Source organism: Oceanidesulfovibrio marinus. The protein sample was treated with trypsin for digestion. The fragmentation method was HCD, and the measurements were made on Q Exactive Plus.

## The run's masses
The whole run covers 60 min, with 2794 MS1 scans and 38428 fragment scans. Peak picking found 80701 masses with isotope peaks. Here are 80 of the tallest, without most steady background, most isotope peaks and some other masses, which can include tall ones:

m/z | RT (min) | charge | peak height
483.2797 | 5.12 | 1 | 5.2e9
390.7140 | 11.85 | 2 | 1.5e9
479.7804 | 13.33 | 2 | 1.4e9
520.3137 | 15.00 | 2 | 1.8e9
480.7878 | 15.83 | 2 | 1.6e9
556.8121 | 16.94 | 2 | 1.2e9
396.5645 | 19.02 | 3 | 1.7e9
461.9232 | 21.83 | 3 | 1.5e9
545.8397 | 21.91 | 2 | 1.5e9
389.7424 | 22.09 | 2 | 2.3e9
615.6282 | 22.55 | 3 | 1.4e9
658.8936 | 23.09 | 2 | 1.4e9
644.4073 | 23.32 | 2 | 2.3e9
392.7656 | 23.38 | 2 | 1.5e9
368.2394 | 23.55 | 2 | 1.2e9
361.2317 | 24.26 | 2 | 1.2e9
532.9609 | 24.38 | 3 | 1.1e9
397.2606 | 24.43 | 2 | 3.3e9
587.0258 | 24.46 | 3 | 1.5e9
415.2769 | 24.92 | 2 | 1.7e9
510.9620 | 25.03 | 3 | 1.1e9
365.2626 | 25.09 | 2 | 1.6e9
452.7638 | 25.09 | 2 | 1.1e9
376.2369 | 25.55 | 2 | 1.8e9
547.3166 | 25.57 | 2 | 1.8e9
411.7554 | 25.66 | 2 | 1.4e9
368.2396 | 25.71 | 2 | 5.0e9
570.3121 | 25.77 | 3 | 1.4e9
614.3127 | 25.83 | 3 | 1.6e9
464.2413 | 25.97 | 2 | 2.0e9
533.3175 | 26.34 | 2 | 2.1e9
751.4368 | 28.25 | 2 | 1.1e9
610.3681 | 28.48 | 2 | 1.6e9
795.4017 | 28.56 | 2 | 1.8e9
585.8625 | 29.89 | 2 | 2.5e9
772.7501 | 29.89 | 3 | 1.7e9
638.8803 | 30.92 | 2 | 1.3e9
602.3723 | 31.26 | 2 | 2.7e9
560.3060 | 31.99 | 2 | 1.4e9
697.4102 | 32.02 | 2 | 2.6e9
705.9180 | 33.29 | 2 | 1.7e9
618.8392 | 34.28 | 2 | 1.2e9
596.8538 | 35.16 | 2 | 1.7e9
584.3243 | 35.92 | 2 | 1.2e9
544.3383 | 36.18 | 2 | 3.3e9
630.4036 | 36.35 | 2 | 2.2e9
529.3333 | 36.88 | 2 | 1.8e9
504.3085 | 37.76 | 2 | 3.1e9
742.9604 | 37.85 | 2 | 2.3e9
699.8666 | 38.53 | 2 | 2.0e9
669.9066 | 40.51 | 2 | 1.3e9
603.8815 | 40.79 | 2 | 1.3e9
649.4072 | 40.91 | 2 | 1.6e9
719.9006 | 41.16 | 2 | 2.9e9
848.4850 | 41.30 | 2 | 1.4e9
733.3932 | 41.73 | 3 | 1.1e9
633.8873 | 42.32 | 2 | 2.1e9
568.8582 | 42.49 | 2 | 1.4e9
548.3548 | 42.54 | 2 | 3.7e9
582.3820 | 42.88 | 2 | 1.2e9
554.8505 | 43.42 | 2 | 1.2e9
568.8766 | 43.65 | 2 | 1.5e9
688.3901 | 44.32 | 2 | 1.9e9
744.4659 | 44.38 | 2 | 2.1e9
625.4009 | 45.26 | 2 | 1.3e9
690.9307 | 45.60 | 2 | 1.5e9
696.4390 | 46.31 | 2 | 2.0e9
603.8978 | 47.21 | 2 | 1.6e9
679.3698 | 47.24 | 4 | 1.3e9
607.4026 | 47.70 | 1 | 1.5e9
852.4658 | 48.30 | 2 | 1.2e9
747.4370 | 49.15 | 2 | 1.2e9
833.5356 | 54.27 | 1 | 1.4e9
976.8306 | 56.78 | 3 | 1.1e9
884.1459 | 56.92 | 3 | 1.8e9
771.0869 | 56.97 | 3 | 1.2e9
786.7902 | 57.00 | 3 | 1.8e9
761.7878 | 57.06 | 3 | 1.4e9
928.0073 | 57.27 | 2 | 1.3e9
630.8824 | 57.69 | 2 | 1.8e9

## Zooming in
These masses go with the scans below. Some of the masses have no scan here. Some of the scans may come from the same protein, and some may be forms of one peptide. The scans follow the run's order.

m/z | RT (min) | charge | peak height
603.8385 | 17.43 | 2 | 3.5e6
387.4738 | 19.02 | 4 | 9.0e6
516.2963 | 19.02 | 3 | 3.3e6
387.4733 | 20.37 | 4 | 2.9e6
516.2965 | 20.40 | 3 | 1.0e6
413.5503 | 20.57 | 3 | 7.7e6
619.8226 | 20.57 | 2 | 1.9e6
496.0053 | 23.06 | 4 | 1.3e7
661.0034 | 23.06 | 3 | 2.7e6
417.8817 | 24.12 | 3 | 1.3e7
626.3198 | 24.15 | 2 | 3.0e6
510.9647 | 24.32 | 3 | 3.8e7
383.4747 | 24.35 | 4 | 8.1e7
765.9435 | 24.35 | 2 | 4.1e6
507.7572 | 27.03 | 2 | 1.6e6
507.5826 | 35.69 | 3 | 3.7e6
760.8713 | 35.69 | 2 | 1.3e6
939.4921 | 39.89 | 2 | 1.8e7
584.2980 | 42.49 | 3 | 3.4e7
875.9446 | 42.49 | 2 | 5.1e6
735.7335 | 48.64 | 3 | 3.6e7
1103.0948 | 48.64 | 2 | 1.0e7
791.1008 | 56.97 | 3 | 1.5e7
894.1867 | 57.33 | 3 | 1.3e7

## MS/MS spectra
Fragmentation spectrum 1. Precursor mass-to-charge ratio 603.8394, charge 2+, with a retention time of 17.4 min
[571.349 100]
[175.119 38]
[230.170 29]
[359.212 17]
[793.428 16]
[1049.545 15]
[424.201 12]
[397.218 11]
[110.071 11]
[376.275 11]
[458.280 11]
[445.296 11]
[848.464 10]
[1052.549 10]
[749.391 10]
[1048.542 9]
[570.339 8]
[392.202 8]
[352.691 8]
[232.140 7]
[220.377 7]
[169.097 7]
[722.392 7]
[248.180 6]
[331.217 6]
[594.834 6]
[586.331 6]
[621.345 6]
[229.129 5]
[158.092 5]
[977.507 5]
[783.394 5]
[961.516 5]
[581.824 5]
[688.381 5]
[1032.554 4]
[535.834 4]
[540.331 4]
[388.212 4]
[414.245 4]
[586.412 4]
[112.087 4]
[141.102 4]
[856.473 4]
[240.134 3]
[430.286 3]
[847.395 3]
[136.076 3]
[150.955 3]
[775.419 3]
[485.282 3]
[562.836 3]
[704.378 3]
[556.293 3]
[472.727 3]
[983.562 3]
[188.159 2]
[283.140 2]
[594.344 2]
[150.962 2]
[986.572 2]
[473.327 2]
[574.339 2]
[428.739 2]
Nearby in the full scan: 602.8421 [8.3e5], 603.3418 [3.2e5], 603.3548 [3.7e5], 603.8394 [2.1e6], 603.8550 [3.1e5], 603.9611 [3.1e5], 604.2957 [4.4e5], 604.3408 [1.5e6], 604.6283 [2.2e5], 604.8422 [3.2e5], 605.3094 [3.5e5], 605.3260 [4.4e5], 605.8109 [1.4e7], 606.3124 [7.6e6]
Candidate sequences:
  (tmt)-EVYTAPAAR [0.99]
Source protein: Uncharacterized protein (DQK91_13705, A0A6P1ZEF1)
Explained peaks: 112.087 -> Imm-R-NH3; 136.076 -> Imm-Y; 158.092 -> y1-NH3; 175.119 -> y1; 229.129 -> y2-NH3; 230.170 -> intact tag; 240.134 -> internal APA; 331.217 -> a1; 359.212 -> b1; 397.218 -> y4-NH3; 414.245 -> y4; 430.286 -> a2; 458.280 -> b2; 485.282 -> y5; 586.331 -> y6; 594.834 -> parent-H2O++; 621.345 -> b3; 704.378 -> b4-H2O; 722.392 -> b4; 749.391 -> y7; 775.419 -> b5-H2O; 793.428 -> b5; 848.464 -> y8; 961.516 -> b7; 1032.554 -> b8

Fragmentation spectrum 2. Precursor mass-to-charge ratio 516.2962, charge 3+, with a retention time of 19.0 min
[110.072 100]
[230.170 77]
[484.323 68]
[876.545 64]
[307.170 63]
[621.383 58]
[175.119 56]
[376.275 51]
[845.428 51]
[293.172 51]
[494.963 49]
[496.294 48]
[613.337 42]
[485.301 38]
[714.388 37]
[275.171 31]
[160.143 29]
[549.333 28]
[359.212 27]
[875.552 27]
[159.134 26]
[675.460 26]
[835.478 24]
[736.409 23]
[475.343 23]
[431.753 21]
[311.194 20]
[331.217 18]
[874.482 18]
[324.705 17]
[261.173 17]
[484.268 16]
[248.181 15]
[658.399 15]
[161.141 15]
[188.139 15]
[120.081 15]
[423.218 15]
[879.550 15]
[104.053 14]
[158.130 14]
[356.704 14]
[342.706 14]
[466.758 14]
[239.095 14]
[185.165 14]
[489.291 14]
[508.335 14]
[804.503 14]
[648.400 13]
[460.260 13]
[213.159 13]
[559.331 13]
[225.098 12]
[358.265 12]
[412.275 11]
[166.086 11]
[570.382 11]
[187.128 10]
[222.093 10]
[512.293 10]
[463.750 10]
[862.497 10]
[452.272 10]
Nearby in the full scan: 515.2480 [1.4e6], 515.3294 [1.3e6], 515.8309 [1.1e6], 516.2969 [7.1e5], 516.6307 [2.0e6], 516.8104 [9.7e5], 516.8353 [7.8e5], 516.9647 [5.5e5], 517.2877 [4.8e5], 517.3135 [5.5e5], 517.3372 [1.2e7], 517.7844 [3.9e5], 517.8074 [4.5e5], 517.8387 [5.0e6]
Candidate sequences:
  (tmt)-M(ox)VHVVDHPLVR [0.99]
Source protein: Uracil phosphoribosyltransferase (upp, A0A6P1ZEZ9)
Explained peaks: 104.053 -> Imm-M; 110.072 -> Imm-H; 175.119 -> y1; 230.170 -> intact tag; 307.170 -> b3++; 311.194 -> y5++; 356.704 -> b4++; 412.275 -> b2-CH4SO; 463.750 -> b6++; 484.323 -> y4; 494.963 -> parent-CH4SO+++; 549.333 -> b3-CH4SO; 613.337 -> b3; 621.383 -> y5; 648.400 -> b4-CH4SO; 736.409 -> y6; 835.478 -> y7; 862.497 -> b6-CH4SO

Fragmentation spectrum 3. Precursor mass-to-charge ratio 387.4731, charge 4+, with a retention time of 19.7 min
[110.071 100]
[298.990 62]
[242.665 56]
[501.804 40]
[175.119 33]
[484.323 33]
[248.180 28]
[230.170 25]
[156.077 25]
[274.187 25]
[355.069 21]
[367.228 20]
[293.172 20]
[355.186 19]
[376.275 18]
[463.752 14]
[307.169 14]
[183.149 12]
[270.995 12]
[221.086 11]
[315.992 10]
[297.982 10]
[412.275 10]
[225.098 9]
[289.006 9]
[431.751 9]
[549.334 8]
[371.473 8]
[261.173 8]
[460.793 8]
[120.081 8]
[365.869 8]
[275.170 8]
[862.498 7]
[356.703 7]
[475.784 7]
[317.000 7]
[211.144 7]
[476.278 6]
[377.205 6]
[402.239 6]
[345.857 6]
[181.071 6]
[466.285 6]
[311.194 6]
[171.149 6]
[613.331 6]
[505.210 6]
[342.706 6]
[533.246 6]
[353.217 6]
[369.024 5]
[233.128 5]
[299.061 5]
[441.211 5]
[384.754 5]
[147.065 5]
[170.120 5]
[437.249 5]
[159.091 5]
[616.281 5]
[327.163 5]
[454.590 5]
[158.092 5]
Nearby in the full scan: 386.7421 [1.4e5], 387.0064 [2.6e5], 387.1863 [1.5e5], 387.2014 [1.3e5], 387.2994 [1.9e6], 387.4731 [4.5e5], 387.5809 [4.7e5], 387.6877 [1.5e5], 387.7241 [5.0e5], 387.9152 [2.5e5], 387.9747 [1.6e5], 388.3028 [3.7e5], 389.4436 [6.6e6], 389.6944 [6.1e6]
The same neutral mass as scan 2, at another charge. Shared peaks include scan 2's b3, b3++, b4++, b6++, y1, y4 and y5++.
Candidate sequences:
  (tmt)-M(ox)VHVVDHPLVR [0.99]
Source protein: Uracil phosphoribosyltransferase (upp, A0A6P1ZEZ9)
Explained peaks: 110.071 -> Imm-H; 158.092 -> y1-NH3; 175.119 -> y1; 230.170 -> intact tag; 242.665 -> y4++; 274.187 -> y2; 307.169 -> b3++; 311.194 -> y5++; 355.186 -> b7+++; 356.703 -> b4++; 371.473 -> parent-CH4SO++++; 377.205 -> b1; 412.275 -> b2-CH4SO; 463.752 -> b6++; 476.278 -> b2; 484.323 -> y4; 549.334 -> b3-CH4SO; 613.331 -> b3; 862.498 -> b6-CH4SO

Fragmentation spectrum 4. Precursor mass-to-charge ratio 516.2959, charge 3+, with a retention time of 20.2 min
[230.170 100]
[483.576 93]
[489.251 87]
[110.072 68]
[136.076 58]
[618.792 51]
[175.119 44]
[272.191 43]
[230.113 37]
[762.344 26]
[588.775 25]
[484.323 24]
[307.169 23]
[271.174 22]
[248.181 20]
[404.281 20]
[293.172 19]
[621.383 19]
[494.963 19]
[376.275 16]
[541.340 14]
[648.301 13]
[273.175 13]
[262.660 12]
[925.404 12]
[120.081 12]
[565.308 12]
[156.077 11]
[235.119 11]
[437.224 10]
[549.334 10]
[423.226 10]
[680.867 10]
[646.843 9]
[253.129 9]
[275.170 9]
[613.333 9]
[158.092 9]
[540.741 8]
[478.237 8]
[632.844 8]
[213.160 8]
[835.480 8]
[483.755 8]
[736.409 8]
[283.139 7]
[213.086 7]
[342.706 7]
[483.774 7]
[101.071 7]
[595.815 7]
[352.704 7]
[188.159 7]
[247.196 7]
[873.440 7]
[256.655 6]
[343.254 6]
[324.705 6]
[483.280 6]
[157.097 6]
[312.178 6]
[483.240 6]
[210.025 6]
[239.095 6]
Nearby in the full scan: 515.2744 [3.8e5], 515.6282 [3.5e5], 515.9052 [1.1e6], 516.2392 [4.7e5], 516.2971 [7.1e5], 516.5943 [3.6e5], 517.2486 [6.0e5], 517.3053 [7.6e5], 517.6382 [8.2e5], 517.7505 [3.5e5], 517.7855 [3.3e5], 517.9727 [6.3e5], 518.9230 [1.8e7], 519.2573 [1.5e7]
Same precursor as scan 2. Shared peaks include scan 2's b3, b3++, y1, y4, y5, y6 and y7.
Candidate sequences:
  (tmt)-M(ox)VHVVDHPLVR [0.99]
Source protein: Uracil phosphoribosyltransferase (upp, A0A6P1ZEZ9)
Explained peaks: 110.072 -> Imm-H; 158.092 -> y1-NH3; 175.119 -> y1; 230.170 -> intact tag; 307.169 -> b3++; 484.323 -> y4; 494.963 -> parent-CH4SO+++; 549.334 -> b3-CH4SO; 613.333 -> b3; 621.383 -> y5; 736.409 -> y6; 835.480 -> y7

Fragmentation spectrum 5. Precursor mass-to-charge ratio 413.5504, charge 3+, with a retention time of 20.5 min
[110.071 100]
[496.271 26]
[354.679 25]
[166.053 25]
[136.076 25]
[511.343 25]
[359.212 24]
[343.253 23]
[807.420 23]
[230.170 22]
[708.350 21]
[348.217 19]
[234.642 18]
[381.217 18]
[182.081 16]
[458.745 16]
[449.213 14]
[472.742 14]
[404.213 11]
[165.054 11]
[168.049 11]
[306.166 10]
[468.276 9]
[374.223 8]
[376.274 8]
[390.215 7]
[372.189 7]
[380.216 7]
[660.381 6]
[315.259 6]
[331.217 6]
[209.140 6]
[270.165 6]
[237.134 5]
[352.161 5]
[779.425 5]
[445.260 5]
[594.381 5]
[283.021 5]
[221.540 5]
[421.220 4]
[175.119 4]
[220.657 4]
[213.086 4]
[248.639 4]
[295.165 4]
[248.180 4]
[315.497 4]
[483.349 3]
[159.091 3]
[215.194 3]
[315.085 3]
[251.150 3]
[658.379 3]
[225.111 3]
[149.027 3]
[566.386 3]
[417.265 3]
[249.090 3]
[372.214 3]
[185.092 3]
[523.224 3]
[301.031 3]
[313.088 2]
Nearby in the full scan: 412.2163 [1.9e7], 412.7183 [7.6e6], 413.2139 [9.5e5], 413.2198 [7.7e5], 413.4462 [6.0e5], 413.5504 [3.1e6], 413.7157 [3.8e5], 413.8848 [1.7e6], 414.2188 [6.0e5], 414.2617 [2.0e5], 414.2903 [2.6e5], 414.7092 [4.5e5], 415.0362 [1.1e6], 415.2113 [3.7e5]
Candidate sequences:
  (tmt)-EHPDVHIY [0.95]
Source protein: Uracil phosphoribosyltransferase (upp, A0A6P1ZEZ9)
Explained peaks: 110.071 -> Imm-H; 136.076 -> Imm-Y; 182.081 -> y1; 185.092 -> internal PD-CO; 209.140 -> internal VH-CO; 213.086 -> internal PD; 230.170 -> intact tag; 237.134 -> internal VH; 248.639 -> b2++; 251.150 -> internal HI; 295.165 -> y2; 331.217 -> a1; 352.161 -> internal DVH; 354.679 -> b4++; 359.212 -> b1; 372.189 -> y6++; 404.213 -> b5++; 449.213 -> internal HPDV; 468.276 -> a2; 472.742 -> b6++; 496.271 -> b2; 708.350 -> b4; 779.425 -> a5; 807.420 -> b5

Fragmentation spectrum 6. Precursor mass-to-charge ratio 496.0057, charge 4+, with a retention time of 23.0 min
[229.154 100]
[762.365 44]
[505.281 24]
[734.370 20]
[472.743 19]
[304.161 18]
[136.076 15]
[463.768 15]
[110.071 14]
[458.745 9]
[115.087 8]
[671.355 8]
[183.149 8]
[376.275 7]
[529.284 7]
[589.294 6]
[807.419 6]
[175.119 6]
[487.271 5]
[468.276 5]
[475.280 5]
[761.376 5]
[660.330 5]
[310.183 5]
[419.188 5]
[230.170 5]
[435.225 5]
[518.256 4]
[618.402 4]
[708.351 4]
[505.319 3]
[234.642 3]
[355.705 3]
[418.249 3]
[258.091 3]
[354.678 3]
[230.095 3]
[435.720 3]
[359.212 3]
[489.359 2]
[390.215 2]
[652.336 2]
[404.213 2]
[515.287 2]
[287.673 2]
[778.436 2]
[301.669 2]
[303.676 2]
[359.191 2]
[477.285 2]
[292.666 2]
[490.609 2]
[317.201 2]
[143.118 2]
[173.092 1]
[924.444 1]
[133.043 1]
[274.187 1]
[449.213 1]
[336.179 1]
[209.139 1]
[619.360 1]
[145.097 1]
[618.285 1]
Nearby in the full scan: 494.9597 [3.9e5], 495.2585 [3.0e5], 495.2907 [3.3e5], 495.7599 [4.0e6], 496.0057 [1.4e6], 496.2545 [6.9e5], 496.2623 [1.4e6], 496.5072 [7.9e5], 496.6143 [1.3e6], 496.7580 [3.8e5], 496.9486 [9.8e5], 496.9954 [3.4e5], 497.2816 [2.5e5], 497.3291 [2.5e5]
Relative to scan 5, this peptide measures about 742.36 Da heavier. Recurring here: that scan's b1, b4, b4++, b5, b5++ and b6++. Shifted by that mass: scan 5's y1 to 924.444 (y8 here).
Candidate sequences:
  (tmt)-EHPDVHIYTAAVDER [0.99]
Source protein: Uracil phosphoribosyltransferase (upp, A0A6P1ZEZ9)
Explained peaks: 110.071 -> Imm-H; 136.076 -> Imm-Y; 175.119 -> y1; 230.170 -> intact tag; 304.161 -> y2; 354.678 -> b4++; 359.212 -> b1; 404.213 -> b5++; 419.188 -> y3; 449.213 -> internal HPDV; 468.276 -> a2; 472.743 -> b6++; 518.256 -> y4; 529.284 -> b7++; 589.294 -> y5; 652.336 -> b9-H2O++; 660.330 -> y6; 708.351 -> b4; 734.370 -> y13-H2O++; 761.376 -> y7; 807.419 -> b5; 924.444 -> y8

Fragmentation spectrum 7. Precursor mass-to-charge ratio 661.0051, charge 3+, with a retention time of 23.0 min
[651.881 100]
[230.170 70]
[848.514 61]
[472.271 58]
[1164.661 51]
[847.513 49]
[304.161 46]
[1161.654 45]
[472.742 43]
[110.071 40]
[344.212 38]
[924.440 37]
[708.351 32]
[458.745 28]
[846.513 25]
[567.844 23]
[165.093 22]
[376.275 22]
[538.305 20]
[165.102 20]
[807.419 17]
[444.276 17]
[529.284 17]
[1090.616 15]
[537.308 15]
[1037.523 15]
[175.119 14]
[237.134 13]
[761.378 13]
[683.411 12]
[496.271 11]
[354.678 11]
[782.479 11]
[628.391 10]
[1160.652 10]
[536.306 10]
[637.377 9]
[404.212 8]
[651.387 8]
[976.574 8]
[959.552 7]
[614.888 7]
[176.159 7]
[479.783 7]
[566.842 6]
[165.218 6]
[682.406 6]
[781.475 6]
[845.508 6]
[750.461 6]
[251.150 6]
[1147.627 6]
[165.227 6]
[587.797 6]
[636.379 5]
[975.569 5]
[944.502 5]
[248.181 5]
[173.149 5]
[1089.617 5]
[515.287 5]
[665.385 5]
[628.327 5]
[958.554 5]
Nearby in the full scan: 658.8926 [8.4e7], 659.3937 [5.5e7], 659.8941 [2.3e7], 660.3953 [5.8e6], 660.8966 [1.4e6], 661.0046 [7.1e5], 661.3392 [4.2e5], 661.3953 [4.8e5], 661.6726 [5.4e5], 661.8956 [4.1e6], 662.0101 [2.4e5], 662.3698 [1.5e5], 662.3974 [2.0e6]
The same neutral mass as scan 6, in a different charge state and at about the same time. Shared peaks include scan 6's b5, b5++, b6++, b7++, y1, y2, y7 and y8.
Candidate sequences:
  (tmt)-EHPDVHIYTAAVDER [0.99]
Source protein: Uracil phosphoribosyltransferase (upp, A0A6P1ZEZ9)
Explained peaks: 110.071 -> Imm-H; 175.119 -> y1; 230.170 -> intact tag; 304.161 -> y2; 354.678 -> b4++; 404.212 -> b5++; 472.742 -> b6++; 496.271 -> b2; 529.284 -> b7++; 587.797 -> y10++; 628.327 -> y11-H2O++; 708.351 -> b4; 761.378 -> y7; 807.419 -> b5; 924.440 -> y8; 1037.523 -> y9

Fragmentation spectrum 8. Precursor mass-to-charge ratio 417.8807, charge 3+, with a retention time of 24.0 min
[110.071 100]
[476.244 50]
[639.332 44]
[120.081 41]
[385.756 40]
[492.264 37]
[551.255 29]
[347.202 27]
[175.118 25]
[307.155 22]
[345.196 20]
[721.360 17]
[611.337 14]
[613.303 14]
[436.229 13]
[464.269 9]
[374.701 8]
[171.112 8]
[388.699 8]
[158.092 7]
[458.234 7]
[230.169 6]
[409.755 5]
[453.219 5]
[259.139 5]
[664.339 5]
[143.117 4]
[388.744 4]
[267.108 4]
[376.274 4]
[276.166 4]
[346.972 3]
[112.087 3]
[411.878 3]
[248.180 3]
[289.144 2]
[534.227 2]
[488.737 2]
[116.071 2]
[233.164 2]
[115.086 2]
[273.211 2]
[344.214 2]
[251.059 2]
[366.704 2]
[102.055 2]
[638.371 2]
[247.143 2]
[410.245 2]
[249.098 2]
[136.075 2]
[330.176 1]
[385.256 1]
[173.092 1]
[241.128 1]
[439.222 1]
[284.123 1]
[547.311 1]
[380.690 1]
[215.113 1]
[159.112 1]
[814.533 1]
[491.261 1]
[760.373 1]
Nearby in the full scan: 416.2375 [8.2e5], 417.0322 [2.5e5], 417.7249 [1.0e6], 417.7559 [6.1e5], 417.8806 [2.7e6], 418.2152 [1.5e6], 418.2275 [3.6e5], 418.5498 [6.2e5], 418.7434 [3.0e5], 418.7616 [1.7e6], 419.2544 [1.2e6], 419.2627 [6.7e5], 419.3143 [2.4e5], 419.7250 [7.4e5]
Candidate sequences:
  (tmt)-DFFHEATR [0.90]
Source protein: Methylenetetrahydrofolate reductase (metF, A0A6P1ZMM6)
Explained peaks: 102.055 -> Imm-E; 110.071 -> Imm-H; 112.087 -> Imm-R-NH3; 120.081 -> Imm-F; 158.092 -> y1-NH3; 173.092 -> internal AT; 175.118 -> y1; 230.169 -> intact tag; 249.098 -> internal HE-H2O; 259.139 -> y2-NH3; 267.108 -> internal HE; 276.166 -> y2; 307.155 -> y5++; 330.176 -> y3-NH3; 345.196 -> b1; 347.202 -> y3; 380.690 -> y6++; 388.699 -> b4++; 411.878 -> parent-H2O+++; 453.219 -> b5++; 458.234 -> y4-H2O; 464.269 -> a2; 476.244 -> y4; 488.737 -> b6++; 492.264 -> b2; 611.337 -> a3; 613.303 -> y5; 639.332 -> b3; 760.373 -> y6

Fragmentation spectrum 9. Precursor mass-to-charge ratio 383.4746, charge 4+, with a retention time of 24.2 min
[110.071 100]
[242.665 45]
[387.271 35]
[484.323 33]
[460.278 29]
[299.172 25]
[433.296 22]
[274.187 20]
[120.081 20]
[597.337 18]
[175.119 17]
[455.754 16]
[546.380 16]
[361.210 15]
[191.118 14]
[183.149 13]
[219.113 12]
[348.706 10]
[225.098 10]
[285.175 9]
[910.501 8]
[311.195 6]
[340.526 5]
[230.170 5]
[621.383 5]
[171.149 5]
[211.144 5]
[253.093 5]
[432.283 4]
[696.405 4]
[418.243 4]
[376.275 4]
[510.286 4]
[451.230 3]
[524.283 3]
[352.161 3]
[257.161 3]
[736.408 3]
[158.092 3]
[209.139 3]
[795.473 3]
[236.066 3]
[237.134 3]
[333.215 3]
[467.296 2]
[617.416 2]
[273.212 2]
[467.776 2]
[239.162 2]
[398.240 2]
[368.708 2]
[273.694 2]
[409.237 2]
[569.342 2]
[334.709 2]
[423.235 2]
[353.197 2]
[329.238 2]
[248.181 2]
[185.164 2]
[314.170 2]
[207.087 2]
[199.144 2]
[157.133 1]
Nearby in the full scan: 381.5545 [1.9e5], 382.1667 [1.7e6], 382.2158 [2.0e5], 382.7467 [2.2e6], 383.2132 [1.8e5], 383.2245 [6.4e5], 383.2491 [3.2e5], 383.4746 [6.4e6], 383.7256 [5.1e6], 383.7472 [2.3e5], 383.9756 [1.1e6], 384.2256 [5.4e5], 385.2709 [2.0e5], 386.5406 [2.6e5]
Relative to scan 3, this peptide measures about 15.99 Da lighter. Recurring here: that scan's y1, y2, y4, y4++ and y5++. Shifted by that mass, divided by the ion's charge: that scan's b1 to 361.210, b2 to 460.278, b3 to 597.337, b3++ to 299.172, b4++ to 348.706.
Candidate sequences:
  (tmt)-MVHVVDHPLVR [0.99]
Source protein: Uracil phosphoribosyltransferase (upp, A0A6P1ZEZ9)
Explained peaks: 110.071 -> Imm-H; 158.092 -> y1-NH3; 171.149 -> internal VV-CO; 175.119 -> y1; 183.149 -> internal PL-CO; 199.144 -> internal VV; 209.139 -> internal VH-CO; 211.144 -> internal PL; 225.098 -> internal DH-CO; 230.170 -> intact tag; 237.134 -> internal VH; 242.665 -> y4++; 253.093 -> internal DH; 257.161 -> y2-NH3; 274.187 -> y2; 299.172 -> b3++; 311.195 -> y5++; 314.170 -> internal VVD; 333.215 -> a1; 348.706 -> b4++; 352.161 -> internal VDH; 361.210 -> b1; 368.708 -> y6++; 387.271 -> y3; 398.240 -> b5++; 409.237 -> y7-H2O++; 418.243 -> y7++; 432.283 -> a2; 451.230 -> internal HVVD; 455.754 -> b6++; 460.278 -> b2; 467.296 -> y4-NH3; 467.776 -> y8++; 484.323 -> y4; 524.283 -> b7++; 569.342 -> a3; 597.337 -> b3; 621.383 -> y5; 696.405 -> b4; 736.408 -> y6; 795.473 -> b5; 910.501 -> b6

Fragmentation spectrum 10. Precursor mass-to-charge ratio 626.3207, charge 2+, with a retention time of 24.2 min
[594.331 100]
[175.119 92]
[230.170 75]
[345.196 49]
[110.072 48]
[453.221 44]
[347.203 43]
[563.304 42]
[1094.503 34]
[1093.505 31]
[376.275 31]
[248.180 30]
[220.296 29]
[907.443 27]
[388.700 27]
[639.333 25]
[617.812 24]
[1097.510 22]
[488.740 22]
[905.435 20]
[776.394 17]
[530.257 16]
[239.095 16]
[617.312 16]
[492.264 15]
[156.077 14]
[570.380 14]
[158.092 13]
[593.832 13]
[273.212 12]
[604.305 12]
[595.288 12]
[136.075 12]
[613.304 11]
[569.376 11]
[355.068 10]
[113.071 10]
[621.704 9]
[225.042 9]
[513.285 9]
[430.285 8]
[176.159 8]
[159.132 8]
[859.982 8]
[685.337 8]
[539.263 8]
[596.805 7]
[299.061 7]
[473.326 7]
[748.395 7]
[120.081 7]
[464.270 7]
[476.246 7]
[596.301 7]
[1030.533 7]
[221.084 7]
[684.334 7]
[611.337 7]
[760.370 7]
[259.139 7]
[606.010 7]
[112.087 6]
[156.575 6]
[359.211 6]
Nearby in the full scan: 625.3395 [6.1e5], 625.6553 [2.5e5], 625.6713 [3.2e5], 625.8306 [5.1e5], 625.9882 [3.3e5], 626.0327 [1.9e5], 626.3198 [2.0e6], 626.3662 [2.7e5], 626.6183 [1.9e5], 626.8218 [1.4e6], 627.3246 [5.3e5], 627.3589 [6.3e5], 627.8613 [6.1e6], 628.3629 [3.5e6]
Same neutral mass as scan 8, at another charge and at about the same time. The peaks in common include scan 8's b4++, b5++, b6++, y1, y3, y4, y5 and y6.
Candidate sequences:
  (tmt)-DFFHEATR [0.99]
Source protein: Methylenetetrahydrofolate reductase (metF, A0A6P1ZMM6)
Explained peaks: 110.072 -> Imm-H; 112.087 -> Imm-R-NH3; 120.081 -> Imm-F; 158.092 -> y1-NH3; 175.119 -> y1; 230.170 -> intact tag; 259.139 -> y2-NH3; 345.196 -> b1; 347.203 -> y3; 388.700 -> b4++; 453.221 -> b5++; 464.270 -> a2; 476.246 -> y4; 488.740 -> b6++; 492.264 -> b2; 530.257 -> b7-H2O++; 539.263 -> b7++; 595.288 -> y5-H2O; 611.337 -> a3; 613.304 -> y5; 617.312 -> parent-H2O++; 617.812 -> parent-NH3++; 639.333 -> b3; 748.395 -> a4; 760.370 -> y6; 776.394 -> b4; 905.435 -> b5; 907.443 -> y7

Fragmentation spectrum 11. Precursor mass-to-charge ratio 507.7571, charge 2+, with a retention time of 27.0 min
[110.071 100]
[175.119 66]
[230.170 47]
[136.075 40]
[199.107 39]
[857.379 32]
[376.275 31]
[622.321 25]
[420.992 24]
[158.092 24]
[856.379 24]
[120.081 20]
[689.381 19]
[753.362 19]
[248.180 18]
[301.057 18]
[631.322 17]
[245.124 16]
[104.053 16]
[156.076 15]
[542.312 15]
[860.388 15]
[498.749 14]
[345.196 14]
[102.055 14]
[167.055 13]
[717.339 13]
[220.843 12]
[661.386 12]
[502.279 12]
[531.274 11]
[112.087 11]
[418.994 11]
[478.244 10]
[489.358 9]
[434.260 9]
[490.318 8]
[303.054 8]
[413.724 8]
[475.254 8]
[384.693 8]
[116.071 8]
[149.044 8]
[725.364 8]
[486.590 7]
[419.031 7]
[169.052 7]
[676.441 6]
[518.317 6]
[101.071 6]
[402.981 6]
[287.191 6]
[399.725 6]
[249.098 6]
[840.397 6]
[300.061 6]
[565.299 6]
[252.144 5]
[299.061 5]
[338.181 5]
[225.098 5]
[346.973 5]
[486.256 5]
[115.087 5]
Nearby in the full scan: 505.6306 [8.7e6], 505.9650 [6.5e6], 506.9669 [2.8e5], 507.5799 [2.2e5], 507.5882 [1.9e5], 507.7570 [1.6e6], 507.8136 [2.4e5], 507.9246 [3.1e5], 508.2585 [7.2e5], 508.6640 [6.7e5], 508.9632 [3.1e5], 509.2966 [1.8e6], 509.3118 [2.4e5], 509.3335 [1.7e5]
Candidate sequences:
  (tmt)-GFMGMSR [0.99]
Source protein: Branched-chain amino acid ABC transporter permease (DQK91_13685, A0A6P1ZHN9)
Explained peaks: 104.053 -> Imm-M; 112.087 -> Imm-R-NH3; 120.081 -> Imm-F; 158.092 -> y1-NH3; 175.119 -> y1; 230.170 -> intact tag; 245.124 -> y2-NH3; 287.191 -> b1; 434.260 -> b2; 498.749 -> parent-H2O++; 565.299 -> b3; 622.321 -> b4; 725.364 -> a5; 753.362 -> b5; 840.397 -> b6

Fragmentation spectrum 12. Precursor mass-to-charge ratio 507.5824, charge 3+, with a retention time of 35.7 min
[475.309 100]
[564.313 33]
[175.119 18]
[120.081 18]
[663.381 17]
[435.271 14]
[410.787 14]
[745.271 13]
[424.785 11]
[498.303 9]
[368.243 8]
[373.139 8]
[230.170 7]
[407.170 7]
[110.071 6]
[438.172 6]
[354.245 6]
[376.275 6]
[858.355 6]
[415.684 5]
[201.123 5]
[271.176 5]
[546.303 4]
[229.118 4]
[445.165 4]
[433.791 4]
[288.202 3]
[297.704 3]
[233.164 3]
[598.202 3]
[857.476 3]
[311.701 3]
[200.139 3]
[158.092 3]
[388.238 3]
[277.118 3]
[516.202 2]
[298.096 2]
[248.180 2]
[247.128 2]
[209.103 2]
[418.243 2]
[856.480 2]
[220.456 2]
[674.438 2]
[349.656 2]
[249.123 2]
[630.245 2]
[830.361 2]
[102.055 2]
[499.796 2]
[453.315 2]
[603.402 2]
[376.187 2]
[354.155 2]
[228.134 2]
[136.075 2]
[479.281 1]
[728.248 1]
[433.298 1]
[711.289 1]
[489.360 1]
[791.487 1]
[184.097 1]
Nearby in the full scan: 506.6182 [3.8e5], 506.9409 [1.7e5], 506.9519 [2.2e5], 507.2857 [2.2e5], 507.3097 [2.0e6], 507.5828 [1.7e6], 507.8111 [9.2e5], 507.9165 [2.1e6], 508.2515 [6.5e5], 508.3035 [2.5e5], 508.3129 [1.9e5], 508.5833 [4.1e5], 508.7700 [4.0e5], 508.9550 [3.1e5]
Candidate sequences:
  FC(cam)HANDLVEFIR [0.99]
Source protein: Methylenetetrahydrofolate reductase (metF, A0A6P1ZMM6)
Explained peaks: 102.055 -> Imm-E; 110.071 -> Imm-H; 120.081 -> Imm-F; 158.092 -> y1-NH3; 175.119 -> y1; 271.176 -> y2-NH3; 288.202 -> y2; 373.139 -> b6++; 376.187 -> internal VEF; 418.243 -> y3-NH3; 435.271 -> y3; 438.172 -> internal HAND; 445.165 -> b3; 516.202 -> b4; 546.303 -> y4-H2O; 564.313 -> y4; 630.245 -> b5; 663.381 -> y5; 728.248 -> b6-NH3; 745.271 -> b6; 830.361 -> a7; 858.355 -> b7

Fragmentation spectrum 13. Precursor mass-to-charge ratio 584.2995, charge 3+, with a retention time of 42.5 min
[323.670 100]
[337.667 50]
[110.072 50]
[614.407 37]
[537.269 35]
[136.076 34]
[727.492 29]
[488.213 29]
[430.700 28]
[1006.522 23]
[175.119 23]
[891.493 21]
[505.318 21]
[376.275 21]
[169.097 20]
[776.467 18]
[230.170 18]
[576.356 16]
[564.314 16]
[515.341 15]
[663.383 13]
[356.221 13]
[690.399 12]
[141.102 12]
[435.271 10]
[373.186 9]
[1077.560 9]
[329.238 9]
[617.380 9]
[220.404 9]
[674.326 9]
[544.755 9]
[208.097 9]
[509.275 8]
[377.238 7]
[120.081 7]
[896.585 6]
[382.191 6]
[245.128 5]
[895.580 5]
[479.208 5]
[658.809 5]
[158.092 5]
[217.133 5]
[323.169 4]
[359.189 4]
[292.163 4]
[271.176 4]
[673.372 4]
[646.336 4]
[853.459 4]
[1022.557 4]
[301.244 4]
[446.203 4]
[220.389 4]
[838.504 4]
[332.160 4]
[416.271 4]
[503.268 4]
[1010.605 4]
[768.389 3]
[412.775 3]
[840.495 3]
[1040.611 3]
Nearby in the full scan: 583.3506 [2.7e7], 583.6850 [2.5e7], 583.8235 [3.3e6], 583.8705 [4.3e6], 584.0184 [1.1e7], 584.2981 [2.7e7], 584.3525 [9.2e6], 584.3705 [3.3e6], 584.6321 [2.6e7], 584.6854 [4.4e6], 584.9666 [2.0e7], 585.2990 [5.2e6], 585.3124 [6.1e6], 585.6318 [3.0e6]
Against scan 12, this peptide measures about 230.15 Da heavier. Shared peaks include that scan's y1, y3, y4 and y5. Shifted by that mass, divided by the ion's charge: that scan's b6++ to 488.213.
Candidate sequences:
  (tmt)-FC(cam)HAN(deam)DLVEFIR [0.99]
Source protein: Methylenetetrahydrofolate reductase (metF, A0A6P1ZMM6)
Explained peaks: 110.072 -> Imm-H; 120.081 -> Imm-F; 158.092 -> y1-NH3; 175.119 -> y1; 230.170 -> intact tag; 271.176 -> y2-NH3; 337.667 -> b3++; 373.186 -> b4++; 377.238 -> b1; 430.700 -> b5++; 435.271 -> y3; 479.208 -> b6-H2O++; 488.213 -> b6++; 509.275 -> a2; 537.269 -> b2; 544.755 -> b7++; 564.314 -> y4; 646.336 -> a3; 658.809 -> b9++; 663.383 -> y5; 674.326 -> b3; 776.467 -> y6; 891.493 -> y7; 1006.522 -> y8; 1077.560 -> y9

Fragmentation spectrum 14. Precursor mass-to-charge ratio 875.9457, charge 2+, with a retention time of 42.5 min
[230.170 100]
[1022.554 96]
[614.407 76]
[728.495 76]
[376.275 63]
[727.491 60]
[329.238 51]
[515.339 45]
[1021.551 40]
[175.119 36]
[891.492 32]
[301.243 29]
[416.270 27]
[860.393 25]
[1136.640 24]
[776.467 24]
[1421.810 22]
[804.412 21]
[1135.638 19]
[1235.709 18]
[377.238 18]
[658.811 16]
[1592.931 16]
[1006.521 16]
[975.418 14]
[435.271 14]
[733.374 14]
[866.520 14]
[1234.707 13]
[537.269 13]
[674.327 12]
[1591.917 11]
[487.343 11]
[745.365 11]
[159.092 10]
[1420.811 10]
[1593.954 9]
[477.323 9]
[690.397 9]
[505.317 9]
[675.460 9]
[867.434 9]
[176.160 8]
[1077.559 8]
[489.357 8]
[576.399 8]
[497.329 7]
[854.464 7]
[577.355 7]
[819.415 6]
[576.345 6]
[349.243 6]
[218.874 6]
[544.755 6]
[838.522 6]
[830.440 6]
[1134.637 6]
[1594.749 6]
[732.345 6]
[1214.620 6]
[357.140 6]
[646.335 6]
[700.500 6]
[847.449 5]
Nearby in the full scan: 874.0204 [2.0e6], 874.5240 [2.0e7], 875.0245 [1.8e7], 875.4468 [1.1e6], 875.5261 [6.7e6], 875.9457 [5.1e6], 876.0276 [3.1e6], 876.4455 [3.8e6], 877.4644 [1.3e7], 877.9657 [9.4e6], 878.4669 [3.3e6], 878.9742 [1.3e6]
Same neutral mass as scan 13, in a different charge state and at about the same time. The peaks in common include that scan's b7++, b9++, y1, y3, y6, y7, y8 and y9.
Candidate sequences:
  (tmt)-FC(cam)HAN(deam)DLVEFIR [0.99]
Source protein: Methylenetetrahydrofolate reductase (metF, A0A6P1ZMM6)
Explained peaks: 175.119 -> y1; 230.170 -> intact tag; 349.243 -> a1; 377.238 -> b1; 435.271 -> y3; 537.269 -> b2; 544.755 -> b7++; 646.335 -> a3; 658.811 -> b9++; 674.327 -> b3; 732.345 -> b10++; 745.365 -> b4; 776.467 -> y6; 860.393 -> b5; 867.434 -> parent-NH3++; 891.492 -> y7; 975.418 -> b6; 1006.521 -> y8; 1077.559 -> y9; 1214.620 -> y10

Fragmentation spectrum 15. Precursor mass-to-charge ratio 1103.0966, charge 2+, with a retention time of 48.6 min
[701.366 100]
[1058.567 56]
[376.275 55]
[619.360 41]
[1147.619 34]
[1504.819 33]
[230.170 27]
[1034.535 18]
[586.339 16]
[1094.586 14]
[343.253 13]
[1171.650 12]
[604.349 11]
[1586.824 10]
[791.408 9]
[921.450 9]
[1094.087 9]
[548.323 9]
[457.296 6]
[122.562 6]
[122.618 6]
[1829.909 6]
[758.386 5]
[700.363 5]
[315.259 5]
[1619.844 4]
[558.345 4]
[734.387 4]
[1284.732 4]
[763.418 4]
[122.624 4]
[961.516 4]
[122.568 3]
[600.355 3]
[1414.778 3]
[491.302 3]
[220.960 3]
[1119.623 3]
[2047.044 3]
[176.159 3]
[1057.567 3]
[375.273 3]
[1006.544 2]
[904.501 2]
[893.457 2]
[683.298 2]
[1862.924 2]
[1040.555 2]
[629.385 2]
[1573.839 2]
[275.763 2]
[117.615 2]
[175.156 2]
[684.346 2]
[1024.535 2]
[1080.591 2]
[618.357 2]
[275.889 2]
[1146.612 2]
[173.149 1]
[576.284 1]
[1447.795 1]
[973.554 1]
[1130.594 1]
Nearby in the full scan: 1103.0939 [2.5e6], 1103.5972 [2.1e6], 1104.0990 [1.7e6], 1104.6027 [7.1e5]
Candidate sequences:
  (tmt)-LNEN(deam)GYILPGLGDAGDK(tmt) [0.99]
Source protein: Uracil phosphoribosyltransferase (upp, A0A6P1ZEZ9)
Explained peaks: 230.170 -> intact tag; 315.259 -> a1; 343.253 -> b1; 376.275 -> y1; 457.296 -> b2; 491.302 -> y2; 548.323 -> y3; 558.345 -> a3; 586.339 -> b3; 619.360 -> y4; 684.346 -> b4-NH3; 701.366 -> b4; 734.387 -> y5; 758.386 -> b5; 791.408 -> y6; 893.457 -> a6; 904.501 -> y7; 921.450 -> b6; 961.516 -> y8; 1006.544 -> a7; 1034.535 -> b7; 1040.555 -> y9-H2O; 1058.567 -> y9; 1094.087 -> parent-H2O++; 1094.586 -> parent-NH3++; 1119.623 -> a8; 1130.594 -> b8-NH3; 1147.619 -> b8; 1171.650 -> y10; 1284.732 -> y11; 1414.778 -> b11; 1447.795 -> y12; 1504.819 -> y13; 1586.824 -> b13; 1619.844 -> y14; 1829.909 -> b16; 1862.924 -> y16

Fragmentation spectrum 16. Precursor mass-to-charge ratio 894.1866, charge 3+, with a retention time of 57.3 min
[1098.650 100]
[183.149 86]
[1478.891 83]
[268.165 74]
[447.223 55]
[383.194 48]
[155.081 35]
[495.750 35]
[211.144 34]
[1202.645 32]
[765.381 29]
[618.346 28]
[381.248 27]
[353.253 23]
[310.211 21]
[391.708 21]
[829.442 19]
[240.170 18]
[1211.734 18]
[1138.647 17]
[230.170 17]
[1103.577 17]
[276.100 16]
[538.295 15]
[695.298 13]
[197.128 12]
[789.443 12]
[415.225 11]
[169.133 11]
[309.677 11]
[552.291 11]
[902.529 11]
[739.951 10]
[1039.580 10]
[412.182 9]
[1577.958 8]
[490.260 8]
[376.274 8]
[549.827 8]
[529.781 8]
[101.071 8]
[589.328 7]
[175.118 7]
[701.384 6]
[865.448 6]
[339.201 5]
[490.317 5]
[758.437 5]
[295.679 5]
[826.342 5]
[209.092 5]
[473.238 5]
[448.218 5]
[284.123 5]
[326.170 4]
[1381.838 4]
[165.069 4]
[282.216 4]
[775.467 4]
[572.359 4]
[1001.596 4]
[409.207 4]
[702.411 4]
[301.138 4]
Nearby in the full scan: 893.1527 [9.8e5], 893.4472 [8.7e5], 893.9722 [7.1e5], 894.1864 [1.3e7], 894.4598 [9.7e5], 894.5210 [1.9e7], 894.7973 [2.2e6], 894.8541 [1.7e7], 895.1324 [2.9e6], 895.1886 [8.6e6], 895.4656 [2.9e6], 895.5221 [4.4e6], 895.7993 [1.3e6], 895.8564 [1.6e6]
Candidate sequences:
  (tmt)-AM(ox)GLM(ox)QPIVPGILPVLSLVSVER [0.99]
Source protein: Methylenetetrahydrofolate reductase (metF, A0A6P1ZMM6)
Explained peaks: 101.071 -> Imm-Q; 175.118 -> y1; 230.170 -> intact tag; 268.165 -> internal PGI; 310.211 -> internal PIV; 339.201 -> internal QPI; 381.248 -> internal PGIL; 473.238 -> y4-NH3; 490.260 -> y4; 549.827 -> y10++; 589.328 -> y5; 618.346 -> b4; 701.384 -> b5-CH4SO; 702.411 -> y6; 739.951 -> y14++; 765.381 -> b5; 789.443 -> y7; 829.442 -> b6-CH4SO; 902.529 -> y8; 1001.596 -> y9; 1039.580 -> b8-CH4SO; 1098.650 -> y10; 1103.577 -> b8; 1138.647 -> b9-CH4SO; 1202.645 -> b9; 1211.734 -> y11; 1381.838 -> y13; 1478.891 -> y14; 1577.958 -> y15

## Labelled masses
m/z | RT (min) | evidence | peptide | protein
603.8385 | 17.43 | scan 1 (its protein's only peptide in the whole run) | (tmt)-EVYTAPAAR | Uncharacterized protein (A0A6P1ZEF1) (rests on one peptide)
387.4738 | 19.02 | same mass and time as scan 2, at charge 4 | (tmt)-M(ox)VHVVDHPLVR | upp
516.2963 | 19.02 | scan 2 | (tmt)-M(ox)VHVVDHPLVR | upp
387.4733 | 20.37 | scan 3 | (tmt)-M(ox)VHVVDHPLVR | upp
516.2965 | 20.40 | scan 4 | (tmt)-M(ox)VHVVDHPLVR | upp
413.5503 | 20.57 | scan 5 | (tmt)-EHPDVHIY | upp
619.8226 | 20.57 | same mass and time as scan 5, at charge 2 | (tmt)-EHPDVHIY | upp
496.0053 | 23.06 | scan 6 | (tmt)-EHPDVHIYTAAVDER | upp
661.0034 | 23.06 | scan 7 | (tmt)-EHPDVHIYTAAVDER | upp
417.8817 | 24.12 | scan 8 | (tmt)-DFFHEATR | metF
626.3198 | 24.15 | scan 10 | (tmt)-DFFHEATR | metF
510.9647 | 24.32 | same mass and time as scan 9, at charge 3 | (tmt)-MVHVVDHPLVR | upp
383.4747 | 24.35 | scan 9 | (tmt)-MVHVVDHPLVR | upp
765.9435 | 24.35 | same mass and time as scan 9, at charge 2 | (tmt)-MVHVVDHPLVR | upp
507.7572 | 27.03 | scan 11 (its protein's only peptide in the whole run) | (tmt)-GFMGMSR | Branched-chain amino acid ABC transporter permease (A0A6P1ZHN9) (rests on one peptide)
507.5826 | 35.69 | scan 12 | FC(cam)HANDLVEFIR | metF
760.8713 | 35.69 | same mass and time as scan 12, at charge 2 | FC(cam)HANDLVEFIR | metF
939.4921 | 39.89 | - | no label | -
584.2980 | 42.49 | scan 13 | (tmt)-FC(cam)HAN(deam)DLVEFIR | metF
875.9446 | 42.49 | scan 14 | (tmt)-FC(cam)HAN(deam)DLVEFIR | metF
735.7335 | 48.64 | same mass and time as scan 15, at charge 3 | (tmt)-LNEN(deam)GYILPGLGDAGDK(tmt) | upp
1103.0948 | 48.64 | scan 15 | (tmt)-LNEN(deam)GYILPGLGDAGDK(tmt) | upp
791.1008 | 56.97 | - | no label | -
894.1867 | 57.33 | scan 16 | (tmt)-AM(ox)GLM(ox)QPIVPGILPVLSLVSVER | metF

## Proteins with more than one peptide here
- Scans 2, 3, 4, 5, 6, 7, 9 and 15: 4 peptides of Uracil phosphoribosyltransferase (upp, A0A6P1ZEZ9). These scans cover residues 1-11 and 171-202 of its 207 residues.
- Scans 8, 10, 12, 13, 14 and 16: 3 peptides of Methylenetetrahydrofolate reductase (metF, A0A6P1ZMM6). These scans cover residues 29-36, 124-135 and 196-218 of its 309 residues.